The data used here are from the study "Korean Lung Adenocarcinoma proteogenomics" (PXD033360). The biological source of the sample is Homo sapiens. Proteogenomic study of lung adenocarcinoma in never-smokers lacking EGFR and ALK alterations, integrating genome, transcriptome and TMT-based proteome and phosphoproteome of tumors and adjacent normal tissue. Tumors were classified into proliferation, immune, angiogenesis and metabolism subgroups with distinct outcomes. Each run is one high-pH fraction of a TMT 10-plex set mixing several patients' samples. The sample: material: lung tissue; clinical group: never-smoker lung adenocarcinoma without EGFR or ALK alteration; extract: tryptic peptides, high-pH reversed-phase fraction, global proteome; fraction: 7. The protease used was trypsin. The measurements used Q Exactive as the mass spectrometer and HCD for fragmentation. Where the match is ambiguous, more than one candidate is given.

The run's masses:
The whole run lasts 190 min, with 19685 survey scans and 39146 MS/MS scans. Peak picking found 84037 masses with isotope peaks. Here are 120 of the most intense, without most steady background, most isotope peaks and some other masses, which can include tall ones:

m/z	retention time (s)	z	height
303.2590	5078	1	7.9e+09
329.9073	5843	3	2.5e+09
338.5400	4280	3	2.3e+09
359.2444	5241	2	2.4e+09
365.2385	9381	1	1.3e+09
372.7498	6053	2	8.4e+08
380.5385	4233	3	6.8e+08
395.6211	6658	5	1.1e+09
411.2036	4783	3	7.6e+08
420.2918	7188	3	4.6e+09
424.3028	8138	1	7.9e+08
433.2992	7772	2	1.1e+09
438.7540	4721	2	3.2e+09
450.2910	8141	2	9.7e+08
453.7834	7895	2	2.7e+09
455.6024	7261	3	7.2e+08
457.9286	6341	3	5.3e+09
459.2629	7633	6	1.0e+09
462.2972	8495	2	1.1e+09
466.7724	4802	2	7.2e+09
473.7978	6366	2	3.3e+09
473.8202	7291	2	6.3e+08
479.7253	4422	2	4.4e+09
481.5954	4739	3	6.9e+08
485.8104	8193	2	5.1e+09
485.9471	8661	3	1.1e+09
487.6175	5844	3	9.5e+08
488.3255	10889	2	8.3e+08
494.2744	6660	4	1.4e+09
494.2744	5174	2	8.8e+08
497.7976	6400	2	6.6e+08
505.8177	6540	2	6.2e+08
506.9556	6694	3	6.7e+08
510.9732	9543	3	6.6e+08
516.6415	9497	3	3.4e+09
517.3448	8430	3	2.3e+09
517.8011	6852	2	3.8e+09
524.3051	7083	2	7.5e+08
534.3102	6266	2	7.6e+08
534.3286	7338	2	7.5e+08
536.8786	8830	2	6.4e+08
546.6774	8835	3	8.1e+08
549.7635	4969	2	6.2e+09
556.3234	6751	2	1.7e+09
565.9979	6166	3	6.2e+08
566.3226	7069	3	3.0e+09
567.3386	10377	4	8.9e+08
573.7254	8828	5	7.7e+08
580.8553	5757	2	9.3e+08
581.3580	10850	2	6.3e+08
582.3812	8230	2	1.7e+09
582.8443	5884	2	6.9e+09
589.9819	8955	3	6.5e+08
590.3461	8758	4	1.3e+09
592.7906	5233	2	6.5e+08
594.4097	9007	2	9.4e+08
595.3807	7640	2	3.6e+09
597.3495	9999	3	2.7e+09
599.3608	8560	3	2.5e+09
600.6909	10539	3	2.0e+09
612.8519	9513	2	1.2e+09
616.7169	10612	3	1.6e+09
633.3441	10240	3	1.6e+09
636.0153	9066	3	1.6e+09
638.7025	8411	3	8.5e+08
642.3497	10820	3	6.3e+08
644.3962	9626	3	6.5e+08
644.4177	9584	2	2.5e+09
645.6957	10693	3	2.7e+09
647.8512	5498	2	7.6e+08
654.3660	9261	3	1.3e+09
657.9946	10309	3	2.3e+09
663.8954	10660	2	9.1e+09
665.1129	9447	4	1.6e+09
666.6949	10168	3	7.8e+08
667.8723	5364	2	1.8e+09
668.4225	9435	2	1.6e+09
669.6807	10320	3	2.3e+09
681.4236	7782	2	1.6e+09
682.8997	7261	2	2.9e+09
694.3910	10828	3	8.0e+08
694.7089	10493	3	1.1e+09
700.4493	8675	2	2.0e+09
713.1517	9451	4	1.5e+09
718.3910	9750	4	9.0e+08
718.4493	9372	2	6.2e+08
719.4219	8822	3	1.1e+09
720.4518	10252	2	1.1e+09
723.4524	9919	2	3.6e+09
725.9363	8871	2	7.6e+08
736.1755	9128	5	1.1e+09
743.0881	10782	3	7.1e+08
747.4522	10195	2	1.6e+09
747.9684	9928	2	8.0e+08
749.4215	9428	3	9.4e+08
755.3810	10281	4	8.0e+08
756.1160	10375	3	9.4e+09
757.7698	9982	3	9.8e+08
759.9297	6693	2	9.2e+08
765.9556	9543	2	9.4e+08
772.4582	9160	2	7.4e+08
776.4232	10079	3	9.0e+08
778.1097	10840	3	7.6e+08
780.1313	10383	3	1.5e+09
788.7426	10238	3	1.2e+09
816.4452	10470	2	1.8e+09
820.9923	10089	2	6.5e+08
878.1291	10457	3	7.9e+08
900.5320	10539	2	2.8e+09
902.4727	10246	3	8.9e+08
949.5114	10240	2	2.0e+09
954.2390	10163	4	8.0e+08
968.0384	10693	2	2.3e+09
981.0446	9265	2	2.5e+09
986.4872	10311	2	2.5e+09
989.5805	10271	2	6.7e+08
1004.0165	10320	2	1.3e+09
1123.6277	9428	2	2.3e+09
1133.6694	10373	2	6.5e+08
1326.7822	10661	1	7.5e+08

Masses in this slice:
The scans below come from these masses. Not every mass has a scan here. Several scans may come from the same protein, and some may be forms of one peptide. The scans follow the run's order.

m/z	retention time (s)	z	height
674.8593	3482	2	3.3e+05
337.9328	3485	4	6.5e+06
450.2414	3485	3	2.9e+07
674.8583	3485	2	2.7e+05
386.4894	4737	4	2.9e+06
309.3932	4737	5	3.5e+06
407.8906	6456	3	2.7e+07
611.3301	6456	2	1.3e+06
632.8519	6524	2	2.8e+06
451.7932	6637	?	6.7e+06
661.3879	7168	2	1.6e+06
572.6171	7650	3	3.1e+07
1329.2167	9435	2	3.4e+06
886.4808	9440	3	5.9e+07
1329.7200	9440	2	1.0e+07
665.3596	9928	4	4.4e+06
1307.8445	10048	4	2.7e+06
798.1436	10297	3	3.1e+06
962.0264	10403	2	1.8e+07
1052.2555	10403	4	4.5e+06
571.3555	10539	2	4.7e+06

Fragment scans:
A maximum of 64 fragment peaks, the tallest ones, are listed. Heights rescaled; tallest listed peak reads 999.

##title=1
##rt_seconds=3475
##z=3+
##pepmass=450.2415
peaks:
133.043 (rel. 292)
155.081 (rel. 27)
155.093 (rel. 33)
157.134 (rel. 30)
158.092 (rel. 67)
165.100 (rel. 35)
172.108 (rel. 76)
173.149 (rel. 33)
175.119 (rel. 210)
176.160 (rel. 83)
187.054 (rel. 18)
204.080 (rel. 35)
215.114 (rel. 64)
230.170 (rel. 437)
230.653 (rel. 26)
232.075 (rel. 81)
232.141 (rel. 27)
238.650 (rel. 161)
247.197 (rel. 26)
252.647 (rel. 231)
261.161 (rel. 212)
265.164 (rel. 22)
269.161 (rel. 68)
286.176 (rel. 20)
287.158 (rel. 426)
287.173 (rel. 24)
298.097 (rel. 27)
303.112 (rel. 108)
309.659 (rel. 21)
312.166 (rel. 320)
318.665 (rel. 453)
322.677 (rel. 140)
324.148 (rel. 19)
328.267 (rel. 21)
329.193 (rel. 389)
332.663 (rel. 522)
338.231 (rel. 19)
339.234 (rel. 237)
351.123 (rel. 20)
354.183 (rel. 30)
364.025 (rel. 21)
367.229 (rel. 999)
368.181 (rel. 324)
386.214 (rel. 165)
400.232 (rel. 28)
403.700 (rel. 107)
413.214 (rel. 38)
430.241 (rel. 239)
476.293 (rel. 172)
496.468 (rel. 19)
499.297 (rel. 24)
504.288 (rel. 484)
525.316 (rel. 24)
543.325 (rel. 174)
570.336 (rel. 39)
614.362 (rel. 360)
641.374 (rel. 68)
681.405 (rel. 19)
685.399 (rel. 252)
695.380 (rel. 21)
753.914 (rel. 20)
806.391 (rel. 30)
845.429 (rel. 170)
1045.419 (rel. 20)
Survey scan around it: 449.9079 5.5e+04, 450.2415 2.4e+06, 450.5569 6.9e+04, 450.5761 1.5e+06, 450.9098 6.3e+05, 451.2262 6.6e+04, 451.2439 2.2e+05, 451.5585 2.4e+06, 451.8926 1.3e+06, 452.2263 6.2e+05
ID: (tmt)-HHC(cam)AAITPGR - 99%
Marked peaks: 133.043 Imm-C(cam); 155.081 internal-PG; 158.092 y1-NH3; 165.100 y3^2+; 175.119 y1; 204.080 internal-C(cam)A-CO; 215.114 y2-NH3; 230.170 tag ion; 232.075 internal-C(cam)A; 232.141 y2; 252.647 b2^2+; 286.176 internal-AIT; 298.097 internal-HC(cam); 303.112 internal-C(cam)AA; 312.166 y3-NH3; 329.193 y3; 332.663 b3^2+; 339.234 a1; 367.229 b1; 368.181 b4^2+; 403.700 b5^2+; 413.214 y4-NH3; 430.241 y4; 476.293 a2; 504.288 b2; 525.316 y5-H2O; 543.325 y5; 614.362 y6; 685.399 y7; 806.391 b5; 845.429 y8

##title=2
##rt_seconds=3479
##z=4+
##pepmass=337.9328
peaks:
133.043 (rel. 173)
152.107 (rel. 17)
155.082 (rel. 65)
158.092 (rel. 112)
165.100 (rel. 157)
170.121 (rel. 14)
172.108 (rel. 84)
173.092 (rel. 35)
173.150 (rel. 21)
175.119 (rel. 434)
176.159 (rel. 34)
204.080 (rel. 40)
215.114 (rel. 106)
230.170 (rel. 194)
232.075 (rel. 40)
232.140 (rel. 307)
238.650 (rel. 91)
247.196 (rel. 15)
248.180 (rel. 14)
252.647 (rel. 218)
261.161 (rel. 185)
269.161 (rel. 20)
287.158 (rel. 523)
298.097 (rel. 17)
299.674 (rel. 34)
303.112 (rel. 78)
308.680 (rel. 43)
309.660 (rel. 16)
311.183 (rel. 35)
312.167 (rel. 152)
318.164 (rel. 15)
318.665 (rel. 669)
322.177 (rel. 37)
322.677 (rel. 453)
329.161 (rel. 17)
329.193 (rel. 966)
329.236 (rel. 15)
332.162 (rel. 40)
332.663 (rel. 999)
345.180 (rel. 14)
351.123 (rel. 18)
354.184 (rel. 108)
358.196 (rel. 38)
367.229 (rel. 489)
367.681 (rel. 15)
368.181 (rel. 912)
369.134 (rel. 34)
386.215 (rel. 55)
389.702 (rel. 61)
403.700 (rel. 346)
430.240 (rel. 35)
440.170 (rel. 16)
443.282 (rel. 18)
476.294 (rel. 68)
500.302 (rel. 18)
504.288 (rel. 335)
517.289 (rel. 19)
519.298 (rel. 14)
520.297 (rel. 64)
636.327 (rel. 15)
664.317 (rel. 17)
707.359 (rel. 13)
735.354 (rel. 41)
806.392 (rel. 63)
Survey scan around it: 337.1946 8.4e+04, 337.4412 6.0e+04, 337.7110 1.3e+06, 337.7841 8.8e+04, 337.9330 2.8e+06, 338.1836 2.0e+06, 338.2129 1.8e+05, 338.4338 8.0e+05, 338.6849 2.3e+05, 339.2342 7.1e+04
The same neutral mass as scan 1, in a different charge state and at about the same time. Shared peaks include scan 1's b4^2+, b5, b5^2+, y1, y2, y3, y3^2+ and y4.
ID: (tmt)-HHC(cam)AAITPGR - 99%
Marked peaks: 133.043 Imm-C(cam); 155.082 internal-PG; 158.092 y1-NH3; 165.100 y3^2+; 175.119 y1; 204.080 internal-C(cam)A-CO; 215.114 y2-NH3; 230.170 tag ion; 232.075 internal-C(cam)A; 232.140 y2; 252.647 b2^2+; 298.097 internal-HC(cam); 303.112 internal-C(cam)AA; 311.183 y3-H2O; 312.167 y3-NH3; 329.193 y3; 332.663 b3^2+; 367.229 b1; 368.181 b4^2+; 369.134 internal-HC(cam)A; 403.700 b5^2+; 430.240 y4; 440.170 internal-HC(cam)AA; 476.294 a2; 504.288 b2; 636.327 a3; 664.317 b3; 707.359 a4; 735.354 b4; 806.392 b5

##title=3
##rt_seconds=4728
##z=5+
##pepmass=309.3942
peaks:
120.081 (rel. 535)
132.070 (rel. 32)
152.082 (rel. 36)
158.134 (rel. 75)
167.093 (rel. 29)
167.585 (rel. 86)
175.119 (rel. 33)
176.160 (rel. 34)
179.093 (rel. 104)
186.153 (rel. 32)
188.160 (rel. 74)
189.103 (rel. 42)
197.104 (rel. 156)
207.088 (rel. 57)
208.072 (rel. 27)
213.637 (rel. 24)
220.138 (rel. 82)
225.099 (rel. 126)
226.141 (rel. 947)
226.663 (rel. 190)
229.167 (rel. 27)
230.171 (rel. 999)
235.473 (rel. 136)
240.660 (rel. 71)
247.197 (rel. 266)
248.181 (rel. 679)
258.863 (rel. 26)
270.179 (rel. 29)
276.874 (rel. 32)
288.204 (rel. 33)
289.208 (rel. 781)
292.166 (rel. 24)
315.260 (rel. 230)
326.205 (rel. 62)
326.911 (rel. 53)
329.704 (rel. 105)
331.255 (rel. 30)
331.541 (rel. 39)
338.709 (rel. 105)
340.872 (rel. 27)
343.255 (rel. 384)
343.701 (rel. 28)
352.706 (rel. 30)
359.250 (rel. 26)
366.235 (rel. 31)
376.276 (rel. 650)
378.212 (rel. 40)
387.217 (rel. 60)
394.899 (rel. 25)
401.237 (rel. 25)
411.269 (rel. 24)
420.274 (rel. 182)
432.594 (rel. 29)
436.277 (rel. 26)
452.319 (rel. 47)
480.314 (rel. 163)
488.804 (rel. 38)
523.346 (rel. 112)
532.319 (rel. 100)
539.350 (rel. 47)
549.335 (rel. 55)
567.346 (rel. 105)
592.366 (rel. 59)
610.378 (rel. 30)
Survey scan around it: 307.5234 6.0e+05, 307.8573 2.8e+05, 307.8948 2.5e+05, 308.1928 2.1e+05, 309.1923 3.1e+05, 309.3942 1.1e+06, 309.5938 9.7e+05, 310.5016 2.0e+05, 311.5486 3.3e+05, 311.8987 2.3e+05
ID: (tmt)-LHSIINYPK(tmt) - 90%
Marked peaks: 230.171 tag ion; 240.660 b2^2+; 315.260 a1; 343.255 b1; 359.250 y1-NH3; 376.276 y1; 452.319 a2; 480.314 b2; 488.804 y6^2+; 532.319 y7^2+; 539.350 a3; 549.335 b3-H2O; 567.346 b3

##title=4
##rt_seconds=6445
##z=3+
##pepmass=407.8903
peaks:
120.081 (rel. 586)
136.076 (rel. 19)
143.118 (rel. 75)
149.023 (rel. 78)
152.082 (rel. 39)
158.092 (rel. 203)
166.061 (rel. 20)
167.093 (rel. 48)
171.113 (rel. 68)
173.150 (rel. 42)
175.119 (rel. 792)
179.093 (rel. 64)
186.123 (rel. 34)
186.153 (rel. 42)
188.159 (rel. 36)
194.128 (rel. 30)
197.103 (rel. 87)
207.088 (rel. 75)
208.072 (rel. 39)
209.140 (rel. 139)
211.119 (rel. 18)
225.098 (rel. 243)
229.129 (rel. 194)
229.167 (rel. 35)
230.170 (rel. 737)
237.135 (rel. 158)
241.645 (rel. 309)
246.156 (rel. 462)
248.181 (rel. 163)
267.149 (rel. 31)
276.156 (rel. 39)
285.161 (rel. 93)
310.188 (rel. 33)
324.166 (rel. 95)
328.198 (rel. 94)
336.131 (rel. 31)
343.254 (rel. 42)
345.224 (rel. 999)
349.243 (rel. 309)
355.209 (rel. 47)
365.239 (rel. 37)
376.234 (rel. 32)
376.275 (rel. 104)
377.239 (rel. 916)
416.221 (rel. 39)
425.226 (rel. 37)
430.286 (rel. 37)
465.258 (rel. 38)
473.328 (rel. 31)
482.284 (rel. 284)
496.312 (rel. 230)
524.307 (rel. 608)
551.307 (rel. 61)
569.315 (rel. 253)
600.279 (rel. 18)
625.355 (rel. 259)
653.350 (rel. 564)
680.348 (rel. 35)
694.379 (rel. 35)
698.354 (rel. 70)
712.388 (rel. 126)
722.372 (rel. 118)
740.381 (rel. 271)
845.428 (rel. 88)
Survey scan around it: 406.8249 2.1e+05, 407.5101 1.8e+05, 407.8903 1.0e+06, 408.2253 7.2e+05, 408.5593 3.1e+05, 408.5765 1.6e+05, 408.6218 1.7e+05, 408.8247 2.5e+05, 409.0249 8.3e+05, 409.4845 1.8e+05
ID: (tmt)-FFESHVAR - 99%
Marked peaks: 120.081 Imm-F; 143.118 internal-VA-CO; 158.092 y1-NH3; 171.113 internal-VA; 175.119 y1; 197.103 internal-SH-CO; 207.088 internal-SH-H2O; 209.140 internal-HV-CO; 225.098 internal-SH; 229.129 y2-NH3; 230.170 tag ion; 237.135 internal-HV; 241.645 y4^2+; 246.156 y2; 276.156 y5-H2O^2+; 285.161 y5^2+; 324.166 internal-SHV; 328.198 y3-NH3; 345.224 y3; 349.243 a1; 377.239 b1; 465.258 y4-NH3; 482.284 y4; 496.312 a2; 524.307 b2; 551.307 y5-H2O; 569.315 y5; 625.355 a3; 653.350 b3; 680.348 y6-H2O; 698.354 y6; 712.388 a4; 722.372 b4-H2O; 740.381 b4; 845.428 y7

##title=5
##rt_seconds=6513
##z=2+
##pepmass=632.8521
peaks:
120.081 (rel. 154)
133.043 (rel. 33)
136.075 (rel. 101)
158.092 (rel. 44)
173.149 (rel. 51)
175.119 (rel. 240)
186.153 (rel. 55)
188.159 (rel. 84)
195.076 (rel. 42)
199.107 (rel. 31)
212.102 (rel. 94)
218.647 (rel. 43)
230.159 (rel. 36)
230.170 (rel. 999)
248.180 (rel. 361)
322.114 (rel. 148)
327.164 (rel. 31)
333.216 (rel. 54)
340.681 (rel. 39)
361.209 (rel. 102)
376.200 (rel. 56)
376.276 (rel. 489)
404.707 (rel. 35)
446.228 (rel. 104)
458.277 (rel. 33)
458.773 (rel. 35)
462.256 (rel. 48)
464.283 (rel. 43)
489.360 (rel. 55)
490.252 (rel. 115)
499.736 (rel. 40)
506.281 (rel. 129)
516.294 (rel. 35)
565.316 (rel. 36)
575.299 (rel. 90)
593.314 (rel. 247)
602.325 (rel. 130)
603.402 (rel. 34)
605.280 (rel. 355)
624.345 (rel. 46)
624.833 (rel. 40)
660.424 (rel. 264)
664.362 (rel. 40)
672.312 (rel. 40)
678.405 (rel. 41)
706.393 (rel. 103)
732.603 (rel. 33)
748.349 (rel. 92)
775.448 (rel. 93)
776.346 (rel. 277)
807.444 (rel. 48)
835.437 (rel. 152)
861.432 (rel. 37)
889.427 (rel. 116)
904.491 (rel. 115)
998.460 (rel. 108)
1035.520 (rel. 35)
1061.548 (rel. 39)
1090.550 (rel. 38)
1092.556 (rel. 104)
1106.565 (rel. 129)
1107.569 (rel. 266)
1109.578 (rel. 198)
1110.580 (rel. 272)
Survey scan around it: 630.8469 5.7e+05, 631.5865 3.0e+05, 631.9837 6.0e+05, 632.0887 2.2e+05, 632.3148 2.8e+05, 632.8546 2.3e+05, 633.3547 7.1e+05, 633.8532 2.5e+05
ID: (tmt)-MEDGNIK(tmt) - 99%
Marked peaks: 230.170 tag ion; 333.216 a1; 361.209 b1; 376.276 y1; 462.256 a2; 489.360 y2; 490.252 b2; 603.402 y3; 605.280 b3; 660.424 y4; 748.349 a5; 775.448 y5; 776.346 b5; 861.432 a6; 889.427 b6; 904.491 y6

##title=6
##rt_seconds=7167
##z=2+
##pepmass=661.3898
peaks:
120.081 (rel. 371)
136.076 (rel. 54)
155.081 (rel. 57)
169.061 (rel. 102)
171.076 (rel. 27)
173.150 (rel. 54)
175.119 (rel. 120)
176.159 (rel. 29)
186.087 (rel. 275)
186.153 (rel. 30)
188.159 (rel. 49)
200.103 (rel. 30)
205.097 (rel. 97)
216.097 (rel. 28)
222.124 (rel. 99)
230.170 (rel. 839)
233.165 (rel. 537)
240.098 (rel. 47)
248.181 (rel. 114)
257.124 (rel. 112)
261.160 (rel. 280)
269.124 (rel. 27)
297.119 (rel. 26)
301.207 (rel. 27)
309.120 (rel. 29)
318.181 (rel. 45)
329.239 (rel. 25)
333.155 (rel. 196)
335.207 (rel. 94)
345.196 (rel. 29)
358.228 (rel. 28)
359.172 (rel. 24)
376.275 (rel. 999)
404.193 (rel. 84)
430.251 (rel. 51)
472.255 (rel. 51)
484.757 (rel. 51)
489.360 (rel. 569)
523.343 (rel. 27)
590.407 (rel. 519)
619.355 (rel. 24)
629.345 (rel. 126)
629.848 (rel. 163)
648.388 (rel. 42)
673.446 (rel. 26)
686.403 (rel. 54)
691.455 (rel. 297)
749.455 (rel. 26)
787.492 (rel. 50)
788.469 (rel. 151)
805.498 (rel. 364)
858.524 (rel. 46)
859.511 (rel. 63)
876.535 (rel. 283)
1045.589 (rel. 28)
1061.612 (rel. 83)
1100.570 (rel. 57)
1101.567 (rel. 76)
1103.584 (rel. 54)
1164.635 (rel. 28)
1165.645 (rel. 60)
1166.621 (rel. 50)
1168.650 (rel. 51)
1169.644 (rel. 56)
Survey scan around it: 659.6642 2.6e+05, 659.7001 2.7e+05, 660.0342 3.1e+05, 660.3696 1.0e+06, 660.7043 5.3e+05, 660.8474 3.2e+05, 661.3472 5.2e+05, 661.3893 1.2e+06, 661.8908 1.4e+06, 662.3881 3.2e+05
ID: IFGQANTTLK(tmt) - 99%
Marked peaks: 120.081 Imm-F; 186.087 internal-GQ; 200.103 internal-QA; 205.097 internal-FG; 216.097 internal-NT; 230.170 tag ion; 233.165 a2; 257.124 internal-GQA; 261.160 b2; 318.181 b3; 333.155 internal-FGQ; 376.275 y1; 404.193 internal-FGQA; 489.360 y2; 590.407 y3; 673.446 y4-H2O; 691.455 y4; 787.492 y5-H2O; 788.469 y5-NH3; 805.498 y5; 858.524 y6-H2O; 859.511 y6-NH3; 876.535 y6; 1061.612 y8

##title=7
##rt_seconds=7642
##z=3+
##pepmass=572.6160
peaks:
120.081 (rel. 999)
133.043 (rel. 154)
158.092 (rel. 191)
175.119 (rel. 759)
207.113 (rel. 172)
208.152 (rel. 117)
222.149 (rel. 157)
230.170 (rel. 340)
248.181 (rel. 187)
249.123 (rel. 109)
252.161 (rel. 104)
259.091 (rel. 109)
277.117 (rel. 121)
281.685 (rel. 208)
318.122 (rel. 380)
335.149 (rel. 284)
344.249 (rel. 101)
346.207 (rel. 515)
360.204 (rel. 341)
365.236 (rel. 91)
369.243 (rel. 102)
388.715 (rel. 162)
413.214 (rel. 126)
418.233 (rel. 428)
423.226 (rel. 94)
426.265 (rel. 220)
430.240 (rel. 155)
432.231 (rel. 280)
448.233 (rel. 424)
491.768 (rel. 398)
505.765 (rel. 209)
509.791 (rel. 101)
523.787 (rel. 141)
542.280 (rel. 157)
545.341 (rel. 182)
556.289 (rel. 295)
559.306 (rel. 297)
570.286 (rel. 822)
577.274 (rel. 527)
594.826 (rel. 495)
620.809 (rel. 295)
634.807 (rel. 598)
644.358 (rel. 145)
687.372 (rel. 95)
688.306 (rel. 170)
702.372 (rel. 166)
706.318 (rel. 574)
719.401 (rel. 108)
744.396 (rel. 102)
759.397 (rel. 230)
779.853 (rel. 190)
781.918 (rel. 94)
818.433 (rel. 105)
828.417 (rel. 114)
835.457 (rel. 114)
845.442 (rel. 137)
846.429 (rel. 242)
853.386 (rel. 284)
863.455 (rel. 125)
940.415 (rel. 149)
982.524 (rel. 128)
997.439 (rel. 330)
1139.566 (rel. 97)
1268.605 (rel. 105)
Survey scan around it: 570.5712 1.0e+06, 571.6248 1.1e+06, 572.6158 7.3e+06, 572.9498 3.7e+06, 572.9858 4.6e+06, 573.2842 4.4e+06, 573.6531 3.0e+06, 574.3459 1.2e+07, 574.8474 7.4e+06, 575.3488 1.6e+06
ID: (tmt)-RGFEGSFEELC(cam)R - 99%
Marked peaks: 120.081 Imm-F; 133.043 Imm-C(cam); 158.092 y1-NH3; 175.119 y1; 222.149 b2^2+; 230.170 tag ion; 249.123 internal-FE-CO; 259.091 internal-EE; 277.117 internal-FE; 318.122 y2-NH3; 335.149 y2; 360.204 b4^2+; 388.715 b5^2+; 423.226 b6-H2O^2+; 426.265 b2-NH3; 432.231 b6^2+; 448.233 y3; 505.765 b7^2+; 570.286 b8^2+; 577.274 y4; 634.807 b9^2+; 688.306 y5-H2O; 702.372 b4-NH3; 706.318 y5; 719.401 b4; 759.397 b5-NH3; 835.457 a6; 845.442 b6-H2O; 846.429 b6-NH3; 853.386 y6; 863.455 b6; 940.415 y7; 997.439 y8; 1139.566 b8; 1268.605 b9

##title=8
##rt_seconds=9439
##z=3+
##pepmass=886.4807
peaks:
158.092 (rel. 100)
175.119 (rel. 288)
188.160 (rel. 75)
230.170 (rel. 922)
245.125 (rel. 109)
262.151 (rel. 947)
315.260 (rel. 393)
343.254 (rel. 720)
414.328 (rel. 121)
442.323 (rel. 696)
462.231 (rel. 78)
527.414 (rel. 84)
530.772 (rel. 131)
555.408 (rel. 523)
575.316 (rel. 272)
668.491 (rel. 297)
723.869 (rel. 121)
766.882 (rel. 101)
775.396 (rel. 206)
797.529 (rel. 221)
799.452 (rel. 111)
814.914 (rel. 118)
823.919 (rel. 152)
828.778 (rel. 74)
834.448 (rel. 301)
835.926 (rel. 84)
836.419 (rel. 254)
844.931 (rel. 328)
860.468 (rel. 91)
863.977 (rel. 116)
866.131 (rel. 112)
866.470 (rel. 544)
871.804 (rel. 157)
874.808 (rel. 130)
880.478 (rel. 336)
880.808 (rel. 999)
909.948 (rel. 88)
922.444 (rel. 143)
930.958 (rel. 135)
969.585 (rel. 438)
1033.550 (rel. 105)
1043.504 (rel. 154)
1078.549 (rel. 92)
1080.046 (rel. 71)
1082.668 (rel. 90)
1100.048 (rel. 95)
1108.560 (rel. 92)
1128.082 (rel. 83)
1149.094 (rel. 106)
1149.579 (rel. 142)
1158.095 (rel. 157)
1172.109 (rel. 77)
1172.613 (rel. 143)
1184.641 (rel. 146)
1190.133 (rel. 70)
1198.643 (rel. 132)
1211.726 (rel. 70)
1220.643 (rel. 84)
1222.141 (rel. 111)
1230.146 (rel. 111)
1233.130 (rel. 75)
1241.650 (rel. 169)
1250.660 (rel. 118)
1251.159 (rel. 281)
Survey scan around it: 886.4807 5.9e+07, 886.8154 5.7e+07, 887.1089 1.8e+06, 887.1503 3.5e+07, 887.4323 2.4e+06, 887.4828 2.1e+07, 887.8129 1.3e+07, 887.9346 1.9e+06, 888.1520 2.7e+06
ID: (tmt)-LVIIEGDLERTEERAELAESR - 99%
Marked peaks: 158.092 y1-NH3; 175.119 y1; 230.170 tag ion; 245.125 y2-NH3; 262.151 y2; 315.260 a1; 343.254 b1; 414.328 a2; 442.323 b2; 462.231 y4; 527.414 a3; 530.772 y9^2+; 555.408 b3; 575.316 y5; 668.491 b4; 723.869 y12^2+; 775.396 y7; 797.529 b5; 799.452 b12^2+; 835.926 y14-H2O^2+; 836.419 y14-NH3^2+; 844.931 y14^2+; 863.977 b13^2+; 880.478 precursor-H2O^3+; 880.808 precursor-NH3^3+; 922.444 y16-NH3^2+; 930.958 y16^2+; 969.585 b7; 1033.550 b16-NH3^2+; 1043.504 y9-NH3; 1082.668 b8; 1100.048 y19-NH3^2+; 1108.560 y19^2+; 1149.094 y20-H2O^2+; 1149.579 y20-NH3^2+; 1158.095 y20^2+; 1190.133 b19-NH3^2+; 1198.643 b19^2+

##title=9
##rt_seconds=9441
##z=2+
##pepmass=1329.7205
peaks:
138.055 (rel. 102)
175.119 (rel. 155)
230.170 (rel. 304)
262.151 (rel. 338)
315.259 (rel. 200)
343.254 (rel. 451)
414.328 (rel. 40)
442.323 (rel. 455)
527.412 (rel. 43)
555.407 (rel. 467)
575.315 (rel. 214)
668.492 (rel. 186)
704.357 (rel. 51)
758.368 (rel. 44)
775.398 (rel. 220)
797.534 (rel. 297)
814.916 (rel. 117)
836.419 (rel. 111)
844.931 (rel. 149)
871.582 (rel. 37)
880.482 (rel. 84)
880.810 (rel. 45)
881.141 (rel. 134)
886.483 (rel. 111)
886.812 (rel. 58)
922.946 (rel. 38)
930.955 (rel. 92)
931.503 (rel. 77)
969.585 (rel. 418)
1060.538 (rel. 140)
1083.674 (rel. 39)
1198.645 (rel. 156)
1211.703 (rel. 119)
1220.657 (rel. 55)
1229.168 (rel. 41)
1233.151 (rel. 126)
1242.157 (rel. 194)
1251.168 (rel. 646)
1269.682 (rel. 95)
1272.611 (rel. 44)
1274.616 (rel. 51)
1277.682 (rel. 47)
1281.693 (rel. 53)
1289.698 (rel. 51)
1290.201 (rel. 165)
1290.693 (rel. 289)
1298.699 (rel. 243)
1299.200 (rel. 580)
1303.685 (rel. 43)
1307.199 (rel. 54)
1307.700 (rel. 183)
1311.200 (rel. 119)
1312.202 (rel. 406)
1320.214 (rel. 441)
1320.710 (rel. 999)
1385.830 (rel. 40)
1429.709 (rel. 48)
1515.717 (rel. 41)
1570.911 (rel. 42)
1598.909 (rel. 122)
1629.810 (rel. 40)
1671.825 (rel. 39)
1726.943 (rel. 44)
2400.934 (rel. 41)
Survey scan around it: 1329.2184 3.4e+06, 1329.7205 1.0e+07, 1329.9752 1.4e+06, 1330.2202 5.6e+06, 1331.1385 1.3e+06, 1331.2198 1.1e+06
ID: (tmt)-LVIIEGDLERTEERAELAESR with an M+1 precursor - 99%
Marked peaks: 175.119 y1; 230.170 tag ion; 262.151 y2; 315.259 a1; 343.254 b1; 414.328 a2; 442.323 b2; 527.412 a3; 555.407 b3; 575.315 y5; 668.492 b4; 704.357 y6; 758.368 y7-NH3; 775.398 y7; 797.534 b5; 836.419 y14-NH3^2+; 844.931 y14^2+; 930.955 y16^2+; 931.503 y8; 969.585 b7; 1060.538 y9; 1198.645 b19^2+; 1211.703 b9; 1233.151 b20-H2O^2+; 1242.157 b20^2+; 1272.611 y11-H2O; 1320.214 precursor-H2O^2+; 1320.710 precursor-NH3^2+; 1429.709 y12-NH3; 1671.825 y14-NH3; 1726.943 b13

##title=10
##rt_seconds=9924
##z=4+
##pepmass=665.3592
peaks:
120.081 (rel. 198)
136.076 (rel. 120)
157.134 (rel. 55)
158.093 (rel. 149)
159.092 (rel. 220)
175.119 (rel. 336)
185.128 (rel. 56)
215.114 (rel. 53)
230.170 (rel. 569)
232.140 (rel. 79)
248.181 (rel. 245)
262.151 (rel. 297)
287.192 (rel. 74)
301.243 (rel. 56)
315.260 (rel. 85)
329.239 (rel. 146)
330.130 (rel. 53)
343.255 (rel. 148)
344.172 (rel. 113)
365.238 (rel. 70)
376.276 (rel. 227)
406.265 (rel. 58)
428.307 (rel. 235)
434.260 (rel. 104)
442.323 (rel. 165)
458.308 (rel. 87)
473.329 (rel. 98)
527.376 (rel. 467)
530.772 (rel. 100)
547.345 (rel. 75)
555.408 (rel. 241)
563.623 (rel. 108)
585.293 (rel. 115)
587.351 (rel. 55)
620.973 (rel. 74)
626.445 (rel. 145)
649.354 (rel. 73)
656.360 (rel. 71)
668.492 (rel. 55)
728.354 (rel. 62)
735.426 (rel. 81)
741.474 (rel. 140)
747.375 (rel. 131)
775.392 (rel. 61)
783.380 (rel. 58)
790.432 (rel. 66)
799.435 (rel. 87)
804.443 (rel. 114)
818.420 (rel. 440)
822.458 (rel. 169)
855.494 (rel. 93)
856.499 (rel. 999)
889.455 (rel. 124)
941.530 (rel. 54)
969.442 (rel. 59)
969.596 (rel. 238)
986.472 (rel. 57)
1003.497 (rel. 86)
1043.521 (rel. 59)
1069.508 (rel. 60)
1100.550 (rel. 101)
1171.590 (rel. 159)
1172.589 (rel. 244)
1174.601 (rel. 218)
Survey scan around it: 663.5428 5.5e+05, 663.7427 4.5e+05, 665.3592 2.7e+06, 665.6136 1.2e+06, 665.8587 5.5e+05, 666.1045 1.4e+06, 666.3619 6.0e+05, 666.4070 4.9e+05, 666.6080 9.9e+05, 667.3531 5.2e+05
Compared with scan 8, this peptide measures about 0.99 Da heavier. The peaks in common include that scan's b1, b2, b3, b4, y1, y2, y7 and y9^2+.
ID: (tmt)-LVIIEGDLER(cit)TEERAELAESR - 70% or (tmt)-LVIIEGDLERTEERAELAESR with an M+1 precursor - 5%
A deamidated peptide is hard to tell from a heavier isotope of the unmodified one.
Marked peaks (top candidate): 158.093 y1-NH3; 175.119 y1; 230.170 tag ion; 262.151 y2; 315.260 a1; 343.255 b1; 344.172 y6-NH3^2+; 442.323 b2; 530.772 y9^2+; 555.408 b3; 668.492 b4; 735.426 b11^2+; 775.392 y7; 1043.521 y9-NH3; 1100.550 y19-NH3^2+

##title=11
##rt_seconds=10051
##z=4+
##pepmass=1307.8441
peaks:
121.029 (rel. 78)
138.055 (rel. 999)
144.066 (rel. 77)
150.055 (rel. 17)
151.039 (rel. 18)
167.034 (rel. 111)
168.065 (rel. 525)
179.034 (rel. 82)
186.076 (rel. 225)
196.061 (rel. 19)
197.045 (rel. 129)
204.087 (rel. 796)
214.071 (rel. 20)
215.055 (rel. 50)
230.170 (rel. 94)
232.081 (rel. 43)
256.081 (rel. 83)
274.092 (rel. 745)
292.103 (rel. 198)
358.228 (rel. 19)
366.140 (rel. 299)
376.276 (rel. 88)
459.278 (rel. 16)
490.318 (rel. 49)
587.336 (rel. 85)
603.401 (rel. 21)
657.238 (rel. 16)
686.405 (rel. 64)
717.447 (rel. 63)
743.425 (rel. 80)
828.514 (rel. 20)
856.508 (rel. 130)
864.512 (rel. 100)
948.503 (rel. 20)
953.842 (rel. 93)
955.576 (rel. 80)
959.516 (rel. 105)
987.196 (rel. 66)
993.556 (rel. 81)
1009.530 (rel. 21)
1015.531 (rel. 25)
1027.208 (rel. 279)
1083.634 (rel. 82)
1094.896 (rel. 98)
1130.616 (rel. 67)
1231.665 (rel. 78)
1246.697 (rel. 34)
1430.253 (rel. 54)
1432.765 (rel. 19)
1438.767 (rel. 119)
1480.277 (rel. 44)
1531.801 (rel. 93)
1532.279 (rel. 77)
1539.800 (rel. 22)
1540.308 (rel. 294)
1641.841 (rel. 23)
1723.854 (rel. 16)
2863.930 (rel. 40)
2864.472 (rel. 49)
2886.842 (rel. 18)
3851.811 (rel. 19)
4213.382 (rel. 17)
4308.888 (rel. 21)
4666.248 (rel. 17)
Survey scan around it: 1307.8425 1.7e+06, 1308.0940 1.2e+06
ID: (tmt)-QTQVGIVQYGENVTHEFNLNK(tmt) plus an N-glycan near 2352 Da; its composition is open - 90%
Marked peaks: 138.055 oxonium HexNAc fragment; 144.066 oxonium HexNAc fragment; 168.065 oxonium HexNAc-2H2O; 186.076 oxonium HexNAc-H2O; 204.087 oxonium HexNAc; 230.170 tag ion; 274.092 oxonium NeuAc-H2O; 292.103 oxonium NeuAc; 358.228 b1; 366.140 oxonium HexHexNAc; 376.276 y1; 459.278 b2; 490.318 y2; 587.336 b3; 603.401 y3; 657.238 oxonium HexHexNAcNeuAc; 686.405 b4; 717.447 y4; 743.425 b5; 828.514 a6; 856.508 b6; 864.512 y5; 955.576 b7; 959.516 Y0^3+; 993.556 y6; 1027.208 Y1^3+; 1083.634 b8; 1094.896 Y2^3+; 1130.616 y7; 1231.665 y8; 1246.697 b9; 1432.765 b11; 1438.767 Y0^2+; 1540.308 Y1^2+; 1641.841 Y2^2+

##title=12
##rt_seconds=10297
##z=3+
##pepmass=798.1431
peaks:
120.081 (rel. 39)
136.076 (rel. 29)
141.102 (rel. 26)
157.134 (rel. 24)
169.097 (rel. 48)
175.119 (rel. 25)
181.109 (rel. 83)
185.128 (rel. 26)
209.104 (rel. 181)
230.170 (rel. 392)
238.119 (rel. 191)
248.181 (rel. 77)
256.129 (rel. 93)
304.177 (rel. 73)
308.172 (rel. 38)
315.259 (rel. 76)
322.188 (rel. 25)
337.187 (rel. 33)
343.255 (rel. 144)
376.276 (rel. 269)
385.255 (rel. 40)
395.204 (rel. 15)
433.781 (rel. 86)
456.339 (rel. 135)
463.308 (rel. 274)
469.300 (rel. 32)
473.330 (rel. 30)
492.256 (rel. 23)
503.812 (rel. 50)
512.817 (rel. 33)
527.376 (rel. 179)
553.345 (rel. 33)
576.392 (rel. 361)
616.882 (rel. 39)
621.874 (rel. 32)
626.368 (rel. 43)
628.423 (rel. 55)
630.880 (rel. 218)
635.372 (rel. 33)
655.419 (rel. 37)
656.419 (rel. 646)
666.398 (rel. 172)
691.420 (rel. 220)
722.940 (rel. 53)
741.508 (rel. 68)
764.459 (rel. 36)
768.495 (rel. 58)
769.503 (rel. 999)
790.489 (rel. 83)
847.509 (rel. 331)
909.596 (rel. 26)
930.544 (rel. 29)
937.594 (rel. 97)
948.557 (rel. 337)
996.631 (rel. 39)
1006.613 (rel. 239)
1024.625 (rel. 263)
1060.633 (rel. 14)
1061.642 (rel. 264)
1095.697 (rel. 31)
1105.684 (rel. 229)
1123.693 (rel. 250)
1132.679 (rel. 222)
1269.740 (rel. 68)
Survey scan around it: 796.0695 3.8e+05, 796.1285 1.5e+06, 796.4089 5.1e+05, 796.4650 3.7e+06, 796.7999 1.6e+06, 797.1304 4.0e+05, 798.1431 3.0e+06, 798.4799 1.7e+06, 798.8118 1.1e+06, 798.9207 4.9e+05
ID: (tmt)-LLAELPASVHALTGVDLSK(tmt) - 99%
Marked peaks: 141.102 internal-PA-CO; 157.134 internal-LA-CO; 169.097 internal-PA; 181.109 internal-HA-CO; 185.128 internal-LA; 209.104 internal-HA; 230.170 tag ion; 238.119 internal-PAS-H2O; 256.129 internal-PAS; 308.172 internal-VHA; 315.259 a1; 322.188 internal-HAL; 343.255 b1; 376.276 y1; 395.204 internal-ASVH; 456.339 b2; 463.308 y2; 492.256 internal-PASVH; 527.376 b3; 576.392 y3; 621.874 b10-H2O^2+; 626.368 y10-H2O^2+; 628.423 a4; 630.880 b10^2+; 635.372 y10^2+; 656.419 b4; 666.398 b11^2+; 691.420 y4; 722.940 b12^2+; 741.508 a5; 764.459 b13-H2O^2+; 769.503 b5; 790.489 y5; 847.509 y6; 909.596 a7; 930.544 y7-H2O; 937.594 b7; 948.557 y7; 996.631 a8; 1006.613 b8-H2O; 1024.625 b8; 1061.642 y8; 1095.697 a9; 1105.684 b9-H2O; 1123.693 b9; 1132.679 y9; 1269.740 y10

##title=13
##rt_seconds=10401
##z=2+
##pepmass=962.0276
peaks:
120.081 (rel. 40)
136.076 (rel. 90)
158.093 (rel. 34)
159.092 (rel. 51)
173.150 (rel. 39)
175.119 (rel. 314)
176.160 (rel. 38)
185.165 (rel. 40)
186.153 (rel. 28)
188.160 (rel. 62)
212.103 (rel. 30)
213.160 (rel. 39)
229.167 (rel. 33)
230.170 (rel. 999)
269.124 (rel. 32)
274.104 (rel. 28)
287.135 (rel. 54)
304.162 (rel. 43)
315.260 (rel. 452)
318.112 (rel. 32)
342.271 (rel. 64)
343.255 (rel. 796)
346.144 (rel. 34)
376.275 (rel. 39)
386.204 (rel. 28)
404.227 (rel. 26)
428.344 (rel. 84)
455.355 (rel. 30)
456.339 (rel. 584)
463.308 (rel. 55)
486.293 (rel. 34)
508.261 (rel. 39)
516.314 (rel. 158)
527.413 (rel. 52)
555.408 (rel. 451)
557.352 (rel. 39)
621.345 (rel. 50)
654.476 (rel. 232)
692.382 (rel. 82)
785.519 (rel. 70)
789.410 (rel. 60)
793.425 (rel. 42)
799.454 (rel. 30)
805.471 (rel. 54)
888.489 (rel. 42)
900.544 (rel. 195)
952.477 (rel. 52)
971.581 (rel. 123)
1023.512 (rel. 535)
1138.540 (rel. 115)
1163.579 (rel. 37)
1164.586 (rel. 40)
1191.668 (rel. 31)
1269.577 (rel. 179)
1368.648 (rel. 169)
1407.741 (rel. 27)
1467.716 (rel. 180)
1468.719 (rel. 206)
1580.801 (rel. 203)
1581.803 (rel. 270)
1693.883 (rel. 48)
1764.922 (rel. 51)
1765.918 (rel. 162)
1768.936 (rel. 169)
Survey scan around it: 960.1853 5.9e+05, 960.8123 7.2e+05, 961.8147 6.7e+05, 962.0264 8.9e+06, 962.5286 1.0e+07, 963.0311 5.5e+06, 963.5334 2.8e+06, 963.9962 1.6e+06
ID: (tmt)-IIVVMDAYGSELVER - 99%
Marked peaks: 136.076 Imm-Y; 158.093 y1-NH3; 175.119 y1; 185.165 internal-IV-CO; 213.160 internal-IV; 230.170 tag ion; 274.104 internal-GSE; 287.135 y2-NH3; 304.162 y2; 315.260 a1; 318.112 internal-MDA; 343.255 b1; 346.144 internal-VMD; 386.204 y3-NH3; 428.344 a2; 456.339 b2; 516.314 y4; 527.413 a3; 555.408 b3; 654.476 b4; 785.519 b5; 789.410 y7; 900.544 b6; 952.477 y8; 971.581 b7; 1023.512 y9; 1138.540 y10; 1191.668 b9; 1269.577 y11; 1368.648 y12; 1407.741 b11; 1467.716 y13; 1468.719 y13 isotope; 1580.801 y14; 1581.803 y14 isotope

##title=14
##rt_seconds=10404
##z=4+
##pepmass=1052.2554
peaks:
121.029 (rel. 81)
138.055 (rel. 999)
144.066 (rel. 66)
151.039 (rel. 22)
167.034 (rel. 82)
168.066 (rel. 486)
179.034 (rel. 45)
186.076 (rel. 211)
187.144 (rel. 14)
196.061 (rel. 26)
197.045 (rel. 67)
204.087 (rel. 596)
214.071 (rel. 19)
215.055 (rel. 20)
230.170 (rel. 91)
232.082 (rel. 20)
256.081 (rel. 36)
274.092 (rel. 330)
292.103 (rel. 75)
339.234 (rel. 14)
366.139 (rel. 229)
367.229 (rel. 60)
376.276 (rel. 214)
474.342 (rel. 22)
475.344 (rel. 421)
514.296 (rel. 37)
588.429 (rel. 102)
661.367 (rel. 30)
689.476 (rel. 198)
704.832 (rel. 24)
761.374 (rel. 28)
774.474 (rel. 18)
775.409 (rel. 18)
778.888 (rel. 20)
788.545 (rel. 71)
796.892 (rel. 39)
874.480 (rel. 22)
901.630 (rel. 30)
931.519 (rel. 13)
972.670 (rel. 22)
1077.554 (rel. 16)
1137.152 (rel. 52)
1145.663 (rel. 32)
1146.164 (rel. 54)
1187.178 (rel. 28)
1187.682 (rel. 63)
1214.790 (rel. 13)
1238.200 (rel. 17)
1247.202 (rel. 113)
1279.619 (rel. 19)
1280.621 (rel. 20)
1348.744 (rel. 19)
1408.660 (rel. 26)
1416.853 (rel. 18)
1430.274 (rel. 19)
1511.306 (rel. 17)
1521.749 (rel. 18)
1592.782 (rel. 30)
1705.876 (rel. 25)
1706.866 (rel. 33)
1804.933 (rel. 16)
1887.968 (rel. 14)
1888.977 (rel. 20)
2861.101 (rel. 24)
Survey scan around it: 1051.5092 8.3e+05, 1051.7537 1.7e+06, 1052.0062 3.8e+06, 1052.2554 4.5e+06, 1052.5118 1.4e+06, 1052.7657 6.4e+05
ID: (tmt)-HFFN(HexNAc4Hex5NeuAc1)VSDELALVTIVK(tmt) with an M+2 precursor - 90%
Marked peaks: 138.055 oxonium HexNAc fragment; 144.066 oxonium HexNAc fragment; 168.066 oxonium HexNAc-2H2O; 186.076 oxonium HexNAc-H2O; 204.087 oxonium HexNAc; 230.170 tag ion; 274.092 oxonium NeuAc-H2O; 292.103 oxonium NeuAc; 339.234 a1; 366.139 oxonium HexHexNAc; 367.229 b1; 376.276 y1; 475.344 y2; 514.296 b2; 588.429 y3; 661.367 b3; 689.476 y4; 775.409 b4; 788.545 y5; 874.480 b5; 901.630 y6; 972.670 y7; 1145.663 Y0^2+; 1146.164 Y0^2+ isotope; 1214.790 y9; 1247.202 Y1^2+; 1348.744 Y2^2+; 1416.853 y11

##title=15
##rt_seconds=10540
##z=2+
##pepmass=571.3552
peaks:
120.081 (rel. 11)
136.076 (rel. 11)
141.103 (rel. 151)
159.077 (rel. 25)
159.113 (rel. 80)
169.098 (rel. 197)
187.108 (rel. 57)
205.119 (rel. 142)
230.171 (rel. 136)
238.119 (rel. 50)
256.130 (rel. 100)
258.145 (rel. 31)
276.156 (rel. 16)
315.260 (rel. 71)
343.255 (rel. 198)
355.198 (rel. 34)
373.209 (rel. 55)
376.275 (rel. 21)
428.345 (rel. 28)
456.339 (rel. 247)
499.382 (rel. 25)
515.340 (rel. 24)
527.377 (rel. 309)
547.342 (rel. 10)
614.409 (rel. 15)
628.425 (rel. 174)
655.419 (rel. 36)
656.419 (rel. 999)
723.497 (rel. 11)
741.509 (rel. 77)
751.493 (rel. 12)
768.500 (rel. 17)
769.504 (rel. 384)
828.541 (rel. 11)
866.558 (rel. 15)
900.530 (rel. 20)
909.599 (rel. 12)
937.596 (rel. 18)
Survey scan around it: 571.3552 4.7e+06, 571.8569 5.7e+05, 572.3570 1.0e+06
Compared with scan 12, this peptide measures about 1250.71 Da lighter. Shared peaks include that scan's b1, b2, b3, b4, b5 and b7.
ID: (tmt)-LLAELPASV - 99%
Marked peaks: 141.103 internal-PA-CO; 159.077 internal-AS; 169.098 internal-PA; 187.108 y2-H2O; 205.119 y2; 230.171 tag ion; 238.119 internal-PAS-H2O; 256.130 internal-PAS; 258.145 y3-H2O; 276.156 y3; 315.260 a1; 343.255 b1; 355.198 y4-H2O; 373.209 y4; 428.345 a2; 456.339 b2; 499.382 a3; 527.377 b3; 628.425 a4; 656.419 b4; 741.509 a5; 751.493 b5-H2O; 769.504 b5; 866.558 b6; 909.599 a7; 937.596 b7

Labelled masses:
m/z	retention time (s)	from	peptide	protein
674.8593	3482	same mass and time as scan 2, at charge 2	(tmt)-HHC(cam)AAITPGR	GLG1
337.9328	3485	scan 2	(tmt)-HHC(cam)AAITPGR	GLG1
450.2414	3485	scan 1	(tmt)-HHC(cam)AAITPGR	GLG1
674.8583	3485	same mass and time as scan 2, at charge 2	(tmt)-HHC(cam)AAITPGR	GLG1
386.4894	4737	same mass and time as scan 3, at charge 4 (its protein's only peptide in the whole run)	(tmt)-LHSIINYPK(tmt)	ARSK (rests on one peptide)
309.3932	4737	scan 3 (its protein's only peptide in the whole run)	(tmt)-LHSIINYPK(tmt)	ARSK (rests on one peptide)
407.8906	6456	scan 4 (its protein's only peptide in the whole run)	(tmt)-FFESHVAR	CXCL12 (rests on one peptide)
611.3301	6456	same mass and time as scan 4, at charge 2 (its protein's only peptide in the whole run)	(tmt)-FFESHVAR	CXCL12 (rests on one peptide)
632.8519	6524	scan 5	(tmt)-MEDGNIK(tmt)	ITGA1
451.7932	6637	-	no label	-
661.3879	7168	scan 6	IFGQANTTLK(tmt)	ACSL1
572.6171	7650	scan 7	(tmt)-RGFEGSFEELC(cam)R	ACSL1
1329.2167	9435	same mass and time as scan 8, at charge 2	(tmt)-LVIIEGDLERTEERAELAESR	TPM3 (or a close relative)
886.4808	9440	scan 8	(tmt)-LVIIEGDLERTEERAELAESR	TPM3 (or a close relative)
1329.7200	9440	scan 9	(tmt)-LVIIEGDLERTEERAELAESR with an M+1 precursor	TPM3 (or a close relative)
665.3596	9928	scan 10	(tmt)-LVIIEGDLER(cit)TEERAELAESR (uncertain)	TPM3 (or a close relative), if the peptide is right
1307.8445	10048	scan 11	(tmt)-QTQVGIVQYGENVTHEFNLNK(tmt) plus an N-glycan near 2352 Da; its composition is open	ITGA1
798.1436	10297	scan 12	(tmt)-LLAELPASVHALTGVDLSK(tmt)	FLOT2
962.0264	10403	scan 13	(tmt)-IIVVMDAYGSELVER	ACSL1
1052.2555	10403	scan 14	(tmt)-HFFN(HexNAc4Hex5NeuAc1)VSDELALVTIVK(tmt) with an M+2 precursor	ITGA1
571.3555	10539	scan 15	(tmt)-LLAELPASV	FLOT2

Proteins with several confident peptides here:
- Scans 5, 11 and 14: 3 peptides of Integrin alpha-1 (ITGA1, P56199). These scans cover residues 206-226, 338-353 and 470-476 of its 1179 residues.
- Scans 6, 7 and 13: 3 peptides of Long-chain-fatty-acid--CoA ligase 1 (ACSL1, P33121). These scans cover residues 223-237, 377-386 and 615-626 of its 698 residues.
- Scans 12 and 15: 2 peptides of Flotillin-2 (FLOT2, Q14254). These scans cover residues 398-416 of its 428 residues.